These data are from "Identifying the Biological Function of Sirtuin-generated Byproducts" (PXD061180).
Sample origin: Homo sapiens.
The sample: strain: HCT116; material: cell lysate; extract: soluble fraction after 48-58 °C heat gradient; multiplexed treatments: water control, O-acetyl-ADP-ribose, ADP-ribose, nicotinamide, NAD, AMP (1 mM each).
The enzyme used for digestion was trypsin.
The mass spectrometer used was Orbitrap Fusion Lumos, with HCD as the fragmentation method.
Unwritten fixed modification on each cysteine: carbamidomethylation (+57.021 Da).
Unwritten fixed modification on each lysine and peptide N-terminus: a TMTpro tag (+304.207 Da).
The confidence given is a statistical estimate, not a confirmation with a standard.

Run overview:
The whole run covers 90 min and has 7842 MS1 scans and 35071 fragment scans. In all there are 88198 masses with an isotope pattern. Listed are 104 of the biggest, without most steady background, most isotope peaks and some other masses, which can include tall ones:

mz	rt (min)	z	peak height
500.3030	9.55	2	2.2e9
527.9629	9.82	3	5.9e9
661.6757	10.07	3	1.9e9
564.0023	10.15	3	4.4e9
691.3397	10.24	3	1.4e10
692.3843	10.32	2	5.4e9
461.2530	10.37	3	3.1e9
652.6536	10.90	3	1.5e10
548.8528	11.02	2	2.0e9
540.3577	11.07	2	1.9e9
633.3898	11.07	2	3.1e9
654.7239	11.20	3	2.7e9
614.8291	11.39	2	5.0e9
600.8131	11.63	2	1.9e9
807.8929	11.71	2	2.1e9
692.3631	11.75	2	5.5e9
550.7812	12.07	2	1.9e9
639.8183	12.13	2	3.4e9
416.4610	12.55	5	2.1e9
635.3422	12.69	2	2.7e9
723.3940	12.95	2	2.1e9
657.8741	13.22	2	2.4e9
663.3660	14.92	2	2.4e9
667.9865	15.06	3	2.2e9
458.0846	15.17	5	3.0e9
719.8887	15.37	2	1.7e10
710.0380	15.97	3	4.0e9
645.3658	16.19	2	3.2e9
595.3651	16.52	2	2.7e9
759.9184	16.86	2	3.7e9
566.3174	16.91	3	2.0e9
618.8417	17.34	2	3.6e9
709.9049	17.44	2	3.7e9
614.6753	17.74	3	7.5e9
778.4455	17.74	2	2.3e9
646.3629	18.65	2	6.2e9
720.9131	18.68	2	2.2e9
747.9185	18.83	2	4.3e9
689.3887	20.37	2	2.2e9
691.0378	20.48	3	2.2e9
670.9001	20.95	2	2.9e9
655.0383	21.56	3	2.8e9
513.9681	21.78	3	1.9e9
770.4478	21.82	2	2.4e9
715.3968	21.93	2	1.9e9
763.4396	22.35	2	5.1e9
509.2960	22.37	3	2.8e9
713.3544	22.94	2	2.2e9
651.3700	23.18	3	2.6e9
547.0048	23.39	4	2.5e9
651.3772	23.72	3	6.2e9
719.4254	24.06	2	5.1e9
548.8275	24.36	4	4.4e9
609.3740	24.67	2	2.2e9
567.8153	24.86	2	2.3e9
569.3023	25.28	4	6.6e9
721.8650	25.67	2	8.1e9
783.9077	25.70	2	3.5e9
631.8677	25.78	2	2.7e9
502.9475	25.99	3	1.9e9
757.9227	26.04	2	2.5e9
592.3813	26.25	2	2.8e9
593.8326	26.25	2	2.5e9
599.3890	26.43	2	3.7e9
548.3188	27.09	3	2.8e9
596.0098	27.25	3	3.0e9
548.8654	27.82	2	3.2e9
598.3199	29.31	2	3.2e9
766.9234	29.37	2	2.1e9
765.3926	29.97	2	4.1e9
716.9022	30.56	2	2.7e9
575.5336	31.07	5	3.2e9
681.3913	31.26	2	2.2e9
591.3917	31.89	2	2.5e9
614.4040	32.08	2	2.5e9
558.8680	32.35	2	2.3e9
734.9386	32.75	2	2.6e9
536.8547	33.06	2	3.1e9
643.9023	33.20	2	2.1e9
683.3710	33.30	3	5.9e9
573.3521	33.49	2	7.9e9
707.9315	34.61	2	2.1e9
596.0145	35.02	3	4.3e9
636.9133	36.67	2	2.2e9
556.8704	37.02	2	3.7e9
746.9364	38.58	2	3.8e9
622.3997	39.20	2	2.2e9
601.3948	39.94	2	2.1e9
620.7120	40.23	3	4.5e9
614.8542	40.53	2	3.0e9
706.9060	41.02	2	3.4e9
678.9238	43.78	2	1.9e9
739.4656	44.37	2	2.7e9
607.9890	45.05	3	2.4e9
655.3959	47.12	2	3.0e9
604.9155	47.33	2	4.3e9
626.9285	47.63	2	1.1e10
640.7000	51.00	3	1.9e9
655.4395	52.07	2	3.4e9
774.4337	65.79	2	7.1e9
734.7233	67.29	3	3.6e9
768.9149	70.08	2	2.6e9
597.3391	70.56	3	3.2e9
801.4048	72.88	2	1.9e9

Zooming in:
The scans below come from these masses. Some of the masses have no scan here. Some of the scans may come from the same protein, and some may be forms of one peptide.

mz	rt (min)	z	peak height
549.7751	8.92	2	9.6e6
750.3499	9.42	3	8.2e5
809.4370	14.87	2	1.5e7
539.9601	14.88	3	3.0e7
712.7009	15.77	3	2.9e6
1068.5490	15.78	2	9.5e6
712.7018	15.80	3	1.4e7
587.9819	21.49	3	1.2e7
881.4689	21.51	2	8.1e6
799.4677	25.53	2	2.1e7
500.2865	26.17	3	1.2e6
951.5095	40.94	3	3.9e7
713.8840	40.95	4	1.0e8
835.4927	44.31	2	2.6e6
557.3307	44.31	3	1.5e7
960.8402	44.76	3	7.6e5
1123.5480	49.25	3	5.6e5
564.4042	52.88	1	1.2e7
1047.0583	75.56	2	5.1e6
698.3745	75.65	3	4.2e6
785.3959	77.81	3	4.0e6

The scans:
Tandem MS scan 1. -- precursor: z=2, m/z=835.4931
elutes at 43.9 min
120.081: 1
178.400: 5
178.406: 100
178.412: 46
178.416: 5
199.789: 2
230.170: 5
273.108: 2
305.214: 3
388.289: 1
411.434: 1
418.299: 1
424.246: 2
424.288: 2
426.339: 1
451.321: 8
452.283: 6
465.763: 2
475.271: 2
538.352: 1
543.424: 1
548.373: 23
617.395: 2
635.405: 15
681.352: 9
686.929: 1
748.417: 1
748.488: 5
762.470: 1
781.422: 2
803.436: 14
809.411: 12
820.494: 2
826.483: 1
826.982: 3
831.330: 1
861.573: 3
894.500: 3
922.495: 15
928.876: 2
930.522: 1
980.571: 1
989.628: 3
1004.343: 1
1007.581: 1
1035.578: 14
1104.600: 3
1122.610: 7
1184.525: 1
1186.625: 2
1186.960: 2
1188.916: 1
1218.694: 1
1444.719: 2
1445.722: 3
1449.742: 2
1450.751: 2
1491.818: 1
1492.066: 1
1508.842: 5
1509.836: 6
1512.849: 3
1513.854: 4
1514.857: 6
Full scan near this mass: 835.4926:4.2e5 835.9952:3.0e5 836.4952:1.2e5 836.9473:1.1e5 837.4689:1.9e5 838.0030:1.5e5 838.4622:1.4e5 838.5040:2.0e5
Peaks accounted for: 451.321 y1 | 548.373 y2 | 635.405 y3 | 748.488 y4 | 861.573 y5 | 989.628 y6 | 1218.694 y8 | 452.283 b1 | 681.352 b3 | 809.411 b4 | 922.495 b5 | 1035.578 b6 | 1122.610 b7 | 617.395 y3-H2O | 1104.600 b7-H2O | 424.288 a1 | 894.500 a5 | 1007.581 a6 | 826.483 precursor-H2O++ | 826.982 precursor-NH3++ | 120.081 imm(F) | 305.214 whole tag
Proposed peptide: FNDQLISPK (prob. 0.99)

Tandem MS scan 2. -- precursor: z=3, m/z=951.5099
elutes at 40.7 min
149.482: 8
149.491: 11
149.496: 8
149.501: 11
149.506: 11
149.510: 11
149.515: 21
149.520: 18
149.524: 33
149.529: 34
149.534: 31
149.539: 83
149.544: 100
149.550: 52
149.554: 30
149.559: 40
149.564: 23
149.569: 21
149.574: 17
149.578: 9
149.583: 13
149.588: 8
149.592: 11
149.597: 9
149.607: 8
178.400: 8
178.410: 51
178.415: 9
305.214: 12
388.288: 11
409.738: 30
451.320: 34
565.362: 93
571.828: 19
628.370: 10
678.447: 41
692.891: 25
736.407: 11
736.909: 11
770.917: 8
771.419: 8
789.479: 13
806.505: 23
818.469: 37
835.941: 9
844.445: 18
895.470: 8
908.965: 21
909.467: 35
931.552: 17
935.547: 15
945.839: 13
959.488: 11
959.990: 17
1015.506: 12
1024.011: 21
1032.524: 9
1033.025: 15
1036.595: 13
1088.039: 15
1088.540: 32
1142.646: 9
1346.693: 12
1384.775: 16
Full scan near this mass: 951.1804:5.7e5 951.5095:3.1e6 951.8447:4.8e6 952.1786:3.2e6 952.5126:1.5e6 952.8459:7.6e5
Peaks accounted for: 451.320 y1 | 565.362 y2 | 678.447 y3 | 806.505 y4 | 935.547 y5 | 1036.595 y6 | 818.469 b4 | 409.738 b4++ | 931.552 b5 | 1142.646 b7 | 571.828 b7++ | 628.370 b8++ | 1384.775 b9 | 692.891 b9++ | 736.407 b10++ | 844.445 b12++ | 908.965 b13++ | 959.488 b14++ | 1024.011 b15++ | 1088.039 b16++ | 789.479 y4-NH3 | 770.917 b11-H2O++ | 1015.506 b15-NH3++ | 945.839 precursor-NH3+++ | 305.214 whole tag | 736.909 b10++ isotope | 771.419 b11-H2O++ isotope | 909.467 b13++ isotope | 959.990 b14++ isotope | 1088.540 b16++ isotope
Proposed peptide: IREDLPNLESSEETEQINK (prob. 0.99)

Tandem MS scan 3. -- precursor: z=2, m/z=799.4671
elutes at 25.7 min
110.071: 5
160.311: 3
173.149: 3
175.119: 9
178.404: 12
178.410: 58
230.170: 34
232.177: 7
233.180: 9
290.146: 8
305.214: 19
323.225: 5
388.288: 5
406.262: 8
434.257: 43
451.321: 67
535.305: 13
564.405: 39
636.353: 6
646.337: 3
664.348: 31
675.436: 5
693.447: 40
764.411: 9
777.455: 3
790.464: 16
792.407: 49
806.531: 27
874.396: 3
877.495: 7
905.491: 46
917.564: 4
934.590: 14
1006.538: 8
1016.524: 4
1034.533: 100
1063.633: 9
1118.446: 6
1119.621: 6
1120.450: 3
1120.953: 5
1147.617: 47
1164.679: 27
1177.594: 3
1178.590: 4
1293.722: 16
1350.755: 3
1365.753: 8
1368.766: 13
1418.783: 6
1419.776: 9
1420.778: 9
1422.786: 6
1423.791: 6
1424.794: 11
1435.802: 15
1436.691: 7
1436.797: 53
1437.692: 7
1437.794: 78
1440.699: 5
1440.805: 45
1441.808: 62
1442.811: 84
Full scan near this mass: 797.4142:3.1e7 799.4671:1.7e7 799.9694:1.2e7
Peaks accounted for: 451.321 y1 | 564.405 y2 | 693.447 y3 | 806.531 y4 | 934.590 y5 | 1063.633 y6 | 1164.679 y7 | 434.257 b1 | 535.305 b2 | 664.348 b3 | 792.407 b4 | 905.491 b5 | 1034.533 b6 | 1147.617 b7 | 675.436 y3-H2O | 917.564 y5-NH3 | 646.337 b3-H2O | 1016.524 b6-H2O | 406.262 a1 | 636.353 a3 | 764.411 a4 | 877.495 a5 | 1006.538 a6 | 1119.621 a7 | 790.464 precursor-H2O++ | 305.214 whole tag
Proposed peptide: ETEQLEIK (prob. 0.99)

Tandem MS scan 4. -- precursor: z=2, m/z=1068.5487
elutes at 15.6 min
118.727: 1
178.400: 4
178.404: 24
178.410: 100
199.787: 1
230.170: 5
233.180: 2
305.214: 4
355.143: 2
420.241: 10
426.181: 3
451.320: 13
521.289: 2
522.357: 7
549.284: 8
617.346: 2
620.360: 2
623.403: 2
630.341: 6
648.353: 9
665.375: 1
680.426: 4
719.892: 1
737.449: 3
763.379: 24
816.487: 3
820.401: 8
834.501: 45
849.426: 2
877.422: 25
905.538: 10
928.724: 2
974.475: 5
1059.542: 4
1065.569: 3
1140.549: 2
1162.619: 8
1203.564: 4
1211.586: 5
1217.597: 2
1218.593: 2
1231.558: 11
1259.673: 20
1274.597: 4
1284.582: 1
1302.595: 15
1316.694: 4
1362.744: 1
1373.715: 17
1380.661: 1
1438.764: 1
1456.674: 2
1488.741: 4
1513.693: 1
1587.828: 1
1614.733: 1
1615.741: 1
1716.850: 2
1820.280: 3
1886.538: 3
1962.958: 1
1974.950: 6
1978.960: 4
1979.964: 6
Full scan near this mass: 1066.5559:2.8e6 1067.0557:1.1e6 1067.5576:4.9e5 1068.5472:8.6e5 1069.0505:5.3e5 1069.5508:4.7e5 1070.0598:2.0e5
Peaks accounted for: 451.320 y1 | 522.357 y2 | 623.403 y3 | 680.426 y4 | 737.449 y5 | 834.501 y6 | 905.538 y7 | 1065.569 y8 | 1162.619 y9 | 1259.673 y10 | 630.341 y10++ | 1316.694 y11 | 1373.715 y12 | 1488.741 y13 | 1716.850 y15 | 420.241 b1 | 549.284 b2 | 648.353 b3 | 763.379 b4 | 820.401 b5 | 877.422 b6 | 974.475 b7 | 1231.558 b9 | 1302.595 b10 | 1456.674 b12 | 1513.693 b13 | 1614.733 b14 | 816.487 y6-H2O | 1284.582 b10-H2O | 521.289 a2 | 620.360 a3 | 849.426 a6 | 1203.564 a9 | 1274.597 a10 | 1059.542 precursor-H2O++ | 355.143 int PPC | 426.181 int PPCA | 305.214 whole tag | 1615.741 b14 isotope
Proposed peptide: DEVDGGPPCAPGGTAK (prob. 0.99)

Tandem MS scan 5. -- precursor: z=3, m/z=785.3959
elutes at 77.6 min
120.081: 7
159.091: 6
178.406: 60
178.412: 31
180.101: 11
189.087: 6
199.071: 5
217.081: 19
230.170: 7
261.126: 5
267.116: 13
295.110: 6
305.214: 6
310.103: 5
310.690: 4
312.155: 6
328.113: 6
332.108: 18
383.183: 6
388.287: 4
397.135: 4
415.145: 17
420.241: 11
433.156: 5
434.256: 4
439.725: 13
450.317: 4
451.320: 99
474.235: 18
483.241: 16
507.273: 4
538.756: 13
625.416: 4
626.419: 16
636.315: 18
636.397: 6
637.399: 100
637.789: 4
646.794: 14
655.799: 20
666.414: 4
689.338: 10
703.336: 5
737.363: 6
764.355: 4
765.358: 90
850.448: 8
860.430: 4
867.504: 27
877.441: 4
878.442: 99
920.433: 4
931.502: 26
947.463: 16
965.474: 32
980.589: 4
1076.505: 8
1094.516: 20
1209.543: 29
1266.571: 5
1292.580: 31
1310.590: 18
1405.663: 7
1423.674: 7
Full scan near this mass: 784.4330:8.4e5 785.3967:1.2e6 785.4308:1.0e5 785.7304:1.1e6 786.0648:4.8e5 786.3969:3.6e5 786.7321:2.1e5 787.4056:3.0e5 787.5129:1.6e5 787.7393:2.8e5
Peaks accounted for: 451.320 y1 | 637.399 y2 | 931.502 y4 | 420.241 b1 | 507.273 b2 | 636.315 b3 | 765.358 b4 | 878.442 b5 | 965.474 b6 | 1094.516 b7 | 1209.543 b8 | 1310.590 b9 | 1423.674 b10 | 310.690 y2-NH3++ | 867.504 y4-CH4SO | 980.589 y5-CH4SO | 860.430 b5-H2O | 947.463 b6-H2O | 1076.505 b7-H2O | 1292.580 b9-H2O | 1405.663 b10-H2O | 737.363 a4 | 850.448 a5 | 189.087 int SE-CO | 199.071 int SE-H2O | 217.081 int SE | 261.126 int LM[+15.9949] | 267.116 int M[+15.9949]F-CO | 295.110 int M[+15.9949]F | 332.108 int SED | 433.156 int SEDT | 120.081 imm(F) | 159.091 imm(W) | 305.214 whole tag
Proposed peptide: DSEEISEDTLM[+15.9949]FWK (prob. 0.99)

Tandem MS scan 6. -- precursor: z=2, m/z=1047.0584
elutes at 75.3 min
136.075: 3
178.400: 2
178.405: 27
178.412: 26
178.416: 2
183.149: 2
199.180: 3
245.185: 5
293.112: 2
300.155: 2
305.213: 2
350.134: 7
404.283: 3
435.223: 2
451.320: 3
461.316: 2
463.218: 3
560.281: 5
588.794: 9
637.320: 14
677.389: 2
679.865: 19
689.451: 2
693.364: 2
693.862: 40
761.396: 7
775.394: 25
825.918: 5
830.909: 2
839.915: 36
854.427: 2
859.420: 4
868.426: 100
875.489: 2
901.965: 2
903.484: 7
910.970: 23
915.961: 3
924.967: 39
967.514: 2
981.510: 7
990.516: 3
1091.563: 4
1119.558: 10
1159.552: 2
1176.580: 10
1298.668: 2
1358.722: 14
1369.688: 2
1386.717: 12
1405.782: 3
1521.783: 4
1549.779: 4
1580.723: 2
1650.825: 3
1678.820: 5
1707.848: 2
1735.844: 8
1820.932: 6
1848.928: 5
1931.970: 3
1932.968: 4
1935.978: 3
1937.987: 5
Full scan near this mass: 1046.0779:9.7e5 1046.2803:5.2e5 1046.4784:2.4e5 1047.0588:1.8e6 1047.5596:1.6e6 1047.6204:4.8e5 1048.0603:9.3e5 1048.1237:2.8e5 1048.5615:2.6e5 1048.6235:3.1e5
Peaks accounted for: 245.185 y2 | 461.316 b1 | 677.389 b3 | 903.484 b5 | 990.516 b6 | 1119.558 b7 | 1176.580 b8 | 588.794 b8++ | 637.320 b9++ | 1386.717 b10 | 693.862 b10++ | 1549.779 b11 | 775.394 b11++ | 1678.820 b12 | 839.915 b12++ | 1735.844 b13 | 868.426 b13++ | 1848.928 b14 | 924.967 b14++ | 981.510 b15++ | 1159.552 b8-NH3 | 1369.688 b10-NH3 | 830.909 b12-H2O++ | 859.420 b13-H2O++ | 915.961 b14-H2O++ | 875.489 a5 | 1091.563 a7 | 1358.722 a10 | 1521.783 a11 | 1650.825 a12 | 1707.848 a13 | 1820.932 a14 | 293.112 int YE | 300.155 int EGL | 350.134 int YEG | 463.218 int IYEG | 136.075 imm(Y) | 305.213 whole tag
Proposed peptide: RESPESEGPIYEGLIL (prob. 0.99)

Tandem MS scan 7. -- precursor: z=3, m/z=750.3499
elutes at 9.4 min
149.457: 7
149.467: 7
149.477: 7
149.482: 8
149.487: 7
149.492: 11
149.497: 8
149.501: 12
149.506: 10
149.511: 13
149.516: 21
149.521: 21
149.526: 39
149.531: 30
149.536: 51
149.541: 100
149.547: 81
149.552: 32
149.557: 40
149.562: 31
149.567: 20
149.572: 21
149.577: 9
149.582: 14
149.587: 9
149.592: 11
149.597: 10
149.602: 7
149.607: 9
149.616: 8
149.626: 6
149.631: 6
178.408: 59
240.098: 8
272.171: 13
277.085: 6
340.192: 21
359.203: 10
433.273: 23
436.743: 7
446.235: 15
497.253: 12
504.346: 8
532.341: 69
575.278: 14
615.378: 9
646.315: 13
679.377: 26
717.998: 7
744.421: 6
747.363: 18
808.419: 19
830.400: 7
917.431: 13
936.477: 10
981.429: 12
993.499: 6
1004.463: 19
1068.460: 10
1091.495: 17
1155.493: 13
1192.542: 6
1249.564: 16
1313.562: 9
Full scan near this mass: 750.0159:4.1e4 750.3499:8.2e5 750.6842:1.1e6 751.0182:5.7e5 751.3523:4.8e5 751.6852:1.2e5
Peaks accounted for: 272.171 y2 | 359.203 y3 | 446.235 y4 | 575.278 y5 | 646.315 y6 | 747.363 y7 | 981.429 y9 | 1068.460 y10 | 1155.493 y11 | 1313.562 y13 | 433.273 b2 | 532.341 b3 | 679.377 b4 | 808.419 b5 | 936.477 b6 | 993.499 b7 | 830.400 y8-CH4SO | 917.431 y9-CH4SO | 1004.463 y10-CH4SO | 1091.495 y11-CH4SO | 1192.542 y12-CH4SO | 1249.564 y13-CH4SO | 615.378 b4-CH4SO | 744.421 b5-CH4SO | 504.346 a3
Proposed peptide: GAVM[+15.9949]EQGTSSSM[+15.9949]TAESSPR (prob. 0.99)

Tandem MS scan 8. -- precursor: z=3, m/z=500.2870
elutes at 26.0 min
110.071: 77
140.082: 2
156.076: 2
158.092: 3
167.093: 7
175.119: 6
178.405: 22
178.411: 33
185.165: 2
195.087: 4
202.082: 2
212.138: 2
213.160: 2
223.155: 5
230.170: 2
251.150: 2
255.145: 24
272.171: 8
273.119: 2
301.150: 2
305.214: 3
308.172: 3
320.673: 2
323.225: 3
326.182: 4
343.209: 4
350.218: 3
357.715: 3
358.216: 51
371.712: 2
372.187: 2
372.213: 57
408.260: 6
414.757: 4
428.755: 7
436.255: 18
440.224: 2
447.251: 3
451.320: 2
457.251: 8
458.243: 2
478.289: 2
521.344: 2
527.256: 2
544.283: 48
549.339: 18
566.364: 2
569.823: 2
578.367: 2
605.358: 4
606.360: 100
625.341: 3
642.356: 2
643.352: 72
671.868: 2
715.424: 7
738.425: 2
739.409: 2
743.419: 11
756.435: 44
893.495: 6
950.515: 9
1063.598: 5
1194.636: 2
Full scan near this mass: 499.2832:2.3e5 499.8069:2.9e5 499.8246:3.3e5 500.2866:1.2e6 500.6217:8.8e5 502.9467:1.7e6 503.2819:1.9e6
Peaks accounted for: 175.119 y1 | 272.171 y2 | 343.209 y3 | 457.251 y4 | 544.283 y5 | 643.352 y6 | 756.435 y7 | 893.495 y8 | 447.251 y8++ | 950.515 y9 | 1063.598 y10 | 436.255 b1 | 549.339 b2 | 606.360 b3 | 743.419 b4 | 372.213 b4++ | 428.755 b5++ | 478.289 b6++ | 158.092 y1-NH3 | 255.145 y2-NH3 | 326.182 y3-NH3 | 440.224 y4-NH3 | 527.256 y5-NH3 | 625.341 y6-H2O | 738.425 y7-H2O | 739.409 y7-NH3 | 569.823 b8-H2O++ | 408.260 a1 | 521.344 a2 | 578.367 a3 | 715.424 a4 | 167.093 int GH-CO | 185.165 int LV-CO | 195.087 int GH | 202.082 int SN | 213.160 int LV | 223.155 int HL-CO | 251.150 int HL | 273.119 int SNA | 301.150 int VSN | 308.172 int LGH | 350.218 int HLV | 372.187 int VSNA | 110.071 imm(H) | 305.214 whole tag
Proposed peptide: MLGHLVSNAPR (prob. 0.99)

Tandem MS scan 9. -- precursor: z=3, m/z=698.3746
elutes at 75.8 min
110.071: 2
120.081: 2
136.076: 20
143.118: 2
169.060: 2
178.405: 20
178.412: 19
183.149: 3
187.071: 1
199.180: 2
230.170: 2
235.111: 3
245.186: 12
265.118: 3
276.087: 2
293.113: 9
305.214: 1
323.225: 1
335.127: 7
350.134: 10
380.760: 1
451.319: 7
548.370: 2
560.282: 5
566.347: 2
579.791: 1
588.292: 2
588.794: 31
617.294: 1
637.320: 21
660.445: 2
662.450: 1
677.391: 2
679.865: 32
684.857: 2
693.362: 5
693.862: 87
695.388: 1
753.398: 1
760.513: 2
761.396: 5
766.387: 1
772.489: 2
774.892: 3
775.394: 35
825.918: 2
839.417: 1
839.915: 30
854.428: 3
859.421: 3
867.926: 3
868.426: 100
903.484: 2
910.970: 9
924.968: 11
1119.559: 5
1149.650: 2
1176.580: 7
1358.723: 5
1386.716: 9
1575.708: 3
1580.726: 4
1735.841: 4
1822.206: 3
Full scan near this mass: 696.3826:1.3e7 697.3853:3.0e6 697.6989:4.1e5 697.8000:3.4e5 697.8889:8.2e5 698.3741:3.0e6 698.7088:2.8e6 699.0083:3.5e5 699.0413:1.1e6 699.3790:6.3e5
The same neutral mass as scan 6, at another charge and at about the same time. Shared peaks include scan 6's b10, b10++, b11++, b12++, b13, b13++, b14++ and y2.
Peaks accounted for: 245.186 y2 | 677.391 b3 | 903.484 b5 | 1119.559 b7 | 560.282 b7++ | 1176.580 b8 | 588.794 b8++ | 637.320 b9++ | 1386.716 b10 | 693.862 b10++ | 775.394 b11++ | 839.915 b12++ | 1735.841 b13 | 868.426 b13++ | 924.968 b14++ | 579.791 b8-H2O++ | 684.857 b10-H2O++ | 766.387 b11-H2O++ | 859.421 b13-H2O++ | 1358.723 a10 | 169.060 int EG-H2O | 187.071 int EG | 265.118 int YE-CO | 293.113 int YE | 350.134 int YEG | 136.076 imm(Y) | 305.214 whole tag
Proposed peptide: RESPESEGPIYEGLIL (prob. 0.99)

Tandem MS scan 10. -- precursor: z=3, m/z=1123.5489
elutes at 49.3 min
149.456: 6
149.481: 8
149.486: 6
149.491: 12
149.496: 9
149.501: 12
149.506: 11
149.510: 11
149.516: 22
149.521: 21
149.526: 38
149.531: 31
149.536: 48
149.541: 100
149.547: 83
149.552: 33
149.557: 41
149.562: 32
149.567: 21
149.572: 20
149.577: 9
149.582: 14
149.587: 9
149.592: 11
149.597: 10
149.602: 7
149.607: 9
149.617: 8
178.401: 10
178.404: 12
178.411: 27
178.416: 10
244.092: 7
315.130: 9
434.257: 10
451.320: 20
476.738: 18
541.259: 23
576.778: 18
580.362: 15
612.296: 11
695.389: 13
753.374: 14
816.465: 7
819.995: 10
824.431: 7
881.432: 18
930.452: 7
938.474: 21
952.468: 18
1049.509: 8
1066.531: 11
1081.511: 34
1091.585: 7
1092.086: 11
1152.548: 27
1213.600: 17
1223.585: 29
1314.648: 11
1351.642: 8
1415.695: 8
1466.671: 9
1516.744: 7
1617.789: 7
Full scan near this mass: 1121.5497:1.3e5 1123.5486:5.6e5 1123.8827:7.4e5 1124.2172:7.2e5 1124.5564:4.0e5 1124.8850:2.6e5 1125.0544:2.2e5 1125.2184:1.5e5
Peaks accounted for: 451.320 y1 | 580.362 y2 | 695.389 y3 | 824.431 y4 | 938.474 y5 | 1066.531 y6 | 1213.600 y7 | 1314.648 y8 | 1415.695 y9 | 1516.744 y10 | 1617.789 y11 | 434.257 b1 | 753.374 b4 | 881.432 b5 | 952.468 b6 | 1081.511 b7 | 1152.548 b8 | 1223.585 b9 | 1351.642 b10 | 1466.671 b11 | 1049.509 y6-NH3 | 315.130 int DQA
Proposed peptide: EFGDQAEAAQDATLTTTTFQNEDEK (prob. 0.99)

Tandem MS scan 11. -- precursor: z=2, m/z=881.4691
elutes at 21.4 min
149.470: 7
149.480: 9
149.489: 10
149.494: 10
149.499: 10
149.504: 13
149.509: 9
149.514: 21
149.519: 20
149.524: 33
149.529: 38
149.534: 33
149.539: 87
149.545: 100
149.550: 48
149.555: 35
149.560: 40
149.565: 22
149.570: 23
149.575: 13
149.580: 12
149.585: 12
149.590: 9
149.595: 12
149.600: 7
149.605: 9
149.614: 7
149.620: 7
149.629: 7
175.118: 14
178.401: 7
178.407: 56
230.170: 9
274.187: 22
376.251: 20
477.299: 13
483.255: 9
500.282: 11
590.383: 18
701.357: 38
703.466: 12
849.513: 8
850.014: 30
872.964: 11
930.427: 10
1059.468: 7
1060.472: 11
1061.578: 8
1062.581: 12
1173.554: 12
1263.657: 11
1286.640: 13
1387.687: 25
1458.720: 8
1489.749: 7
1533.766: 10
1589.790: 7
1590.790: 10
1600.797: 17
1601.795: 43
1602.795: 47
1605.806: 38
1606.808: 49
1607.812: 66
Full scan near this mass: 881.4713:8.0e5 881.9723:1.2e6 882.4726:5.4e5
Peaks accounted for: 175.118 y1 | 274.187 y2 | 500.282 y4 | 701.357 y6 | 930.427 y8 | 1059.468 y9 | 376.251 b1 | 477.299 b2 | 590.383 b3 | 703.466 b4 | 1061.578 b7 | 483.255 y4-NH3
Proposed peptide: ATLIENDSNPEVR (prob. 0.90)

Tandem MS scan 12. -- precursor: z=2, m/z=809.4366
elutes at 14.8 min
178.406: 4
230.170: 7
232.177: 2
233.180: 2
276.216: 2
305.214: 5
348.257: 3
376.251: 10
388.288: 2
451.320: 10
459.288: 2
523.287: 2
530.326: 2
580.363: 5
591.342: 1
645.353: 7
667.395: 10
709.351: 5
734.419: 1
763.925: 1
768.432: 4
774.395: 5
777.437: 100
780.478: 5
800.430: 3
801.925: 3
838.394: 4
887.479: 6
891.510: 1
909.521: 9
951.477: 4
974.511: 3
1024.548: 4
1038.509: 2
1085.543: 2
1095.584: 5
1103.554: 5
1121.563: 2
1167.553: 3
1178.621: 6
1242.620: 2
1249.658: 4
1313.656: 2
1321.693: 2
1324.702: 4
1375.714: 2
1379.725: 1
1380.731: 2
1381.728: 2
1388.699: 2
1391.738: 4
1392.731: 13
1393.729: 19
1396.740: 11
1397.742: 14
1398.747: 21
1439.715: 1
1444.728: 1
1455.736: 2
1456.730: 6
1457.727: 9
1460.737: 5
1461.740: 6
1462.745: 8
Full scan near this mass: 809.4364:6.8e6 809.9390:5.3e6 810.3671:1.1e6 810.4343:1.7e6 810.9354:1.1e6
Peaks accounted for: 451.320 y1 | 580.363 y2 | 667.395 y3 | 780.478 y4 | 909.521 y5 | 1024.548 y6 | 1095.584 y7 | 1242.620 y8 | 376.251 b1 | 523.287 b2 | 709.351 b4 | 838.394 b5 | 951.477 b6 | 1038.509 b7 | 1167.553 b8 | 891.510 y5-H2O | 1178.621 y8-CH4SO | 459.288 b2-CH4SO | 530.326 b3-CH4SO | 645.353 b4-CH4SO | 774.395 b5-CH4SO | 887.479 b6-CH4SO | 974.511 b7-CH4SO | 1103.554 b8-CH4SO | 348.257 a1 | 777.437 precursor-CH4SO++ | 800.430 precursor-H2O++ | 305.214 whole tag
Proposed peptide: AM[+15.9949]ADELSEK (prob. 0.99)

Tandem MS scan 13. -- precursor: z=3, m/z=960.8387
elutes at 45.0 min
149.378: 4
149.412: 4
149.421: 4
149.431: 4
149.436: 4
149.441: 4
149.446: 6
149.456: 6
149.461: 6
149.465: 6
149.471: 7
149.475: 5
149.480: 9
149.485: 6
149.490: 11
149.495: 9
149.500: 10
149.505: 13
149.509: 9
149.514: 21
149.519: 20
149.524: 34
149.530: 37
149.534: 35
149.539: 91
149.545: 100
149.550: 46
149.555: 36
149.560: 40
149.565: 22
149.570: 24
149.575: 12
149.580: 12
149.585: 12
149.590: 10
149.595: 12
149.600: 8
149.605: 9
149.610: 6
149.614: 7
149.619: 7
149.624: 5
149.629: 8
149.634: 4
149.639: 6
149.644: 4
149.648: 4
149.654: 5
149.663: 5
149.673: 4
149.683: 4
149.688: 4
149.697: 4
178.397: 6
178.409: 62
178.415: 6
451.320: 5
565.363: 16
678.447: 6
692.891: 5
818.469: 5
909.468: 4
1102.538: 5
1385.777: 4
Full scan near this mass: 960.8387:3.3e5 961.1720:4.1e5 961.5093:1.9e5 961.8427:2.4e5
Peaks accounted for: 451.320 y1 | 565.363 y2 | 678.447 y3 | 818.469 b4 | 692.891 b9++
Proposed peptide: IREDLPNLES[+27.9949]SEETEQINK (prob. 0.15); IREDLPNLESS[+27.9949]EETEQINK (prob. 0.15); IREDLPNLESSEET[+27.9949]EQINK (prob. 0.10)
Positional isomers that this scan does not fully resolve.

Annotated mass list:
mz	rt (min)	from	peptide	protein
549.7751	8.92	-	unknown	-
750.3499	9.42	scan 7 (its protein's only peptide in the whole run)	GAVM[+15.9949]EQGTSSSM[+15.9949]TAESSPR	WNK2 (rests on one peptide)
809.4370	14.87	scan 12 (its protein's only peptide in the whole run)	AM[+15.9949]ADELSEK	CAV1 (rests on one peptide)
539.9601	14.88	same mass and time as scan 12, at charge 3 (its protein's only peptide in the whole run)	AM[+15.9949]ADELSEK	CAV1 (rests on one peptide)
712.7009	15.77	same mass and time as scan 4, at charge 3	DEVDGGPPCAPGGTAK	TMEM30A
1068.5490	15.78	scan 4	DEVDGGPPCAPGGTAK	TMEM30A
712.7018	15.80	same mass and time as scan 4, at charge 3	DEVDGGPPCAPGGTAK	TMEM30A
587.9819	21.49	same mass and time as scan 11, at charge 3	ATLIENDSNPEVR	NCAPG
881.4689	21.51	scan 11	ATLIENDSNPEVR	NCAPG
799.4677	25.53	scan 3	ETEQLEIK	NCAPG
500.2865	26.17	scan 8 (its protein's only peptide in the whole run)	MLGHLVSNAPR	MTOR (rests on one peptide)
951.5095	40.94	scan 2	IREDLPNLESSEETEQINK	VPS35
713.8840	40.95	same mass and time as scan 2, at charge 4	IREDLPNLESSEETEQINK	VPS35
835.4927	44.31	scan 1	FNDQLISPK	GMEB1
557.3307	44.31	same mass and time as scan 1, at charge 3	FNDQLISPK	GMEB1
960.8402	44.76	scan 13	IREDLPNLES[+27.9949]SEETEQINK (only a guess)	VPS35, if the peptide is right
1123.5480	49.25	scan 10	EFGDQAEAAQDATLTTTTFQNEDEK	NCAPG
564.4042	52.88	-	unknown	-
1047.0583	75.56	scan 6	RESPESEGPIYEGLIL	VPS35
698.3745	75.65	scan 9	RESPESEGPIYEGLIL	VPS35
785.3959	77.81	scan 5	DSEEISEDTLM[+15.9949]FWK	GMEB1

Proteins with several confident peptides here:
- Scans 1 and 5: 2 peptides of Glucocorticoid modulatory element-binding protein 1 (GMEB1, Q9Y692). These scans cover residues 123-131 and 248-261 of its 573 residues.
- Scans 2, 6 and 9: 2 peptides of Vacuolar protein sorting-associated protein 35 (VPS35, Q96QK1). These scans cover residues 750-768 and 781-796 of its 796 residues. Scan 13 may belong here too.
- Scans 3, 10 and 11: 3 peptides of Condensin complex subunit 3 (NCAPG, Q9BPX3). These scans cover residues 184-196, 538-545 and 900-924 of its 1015 residues.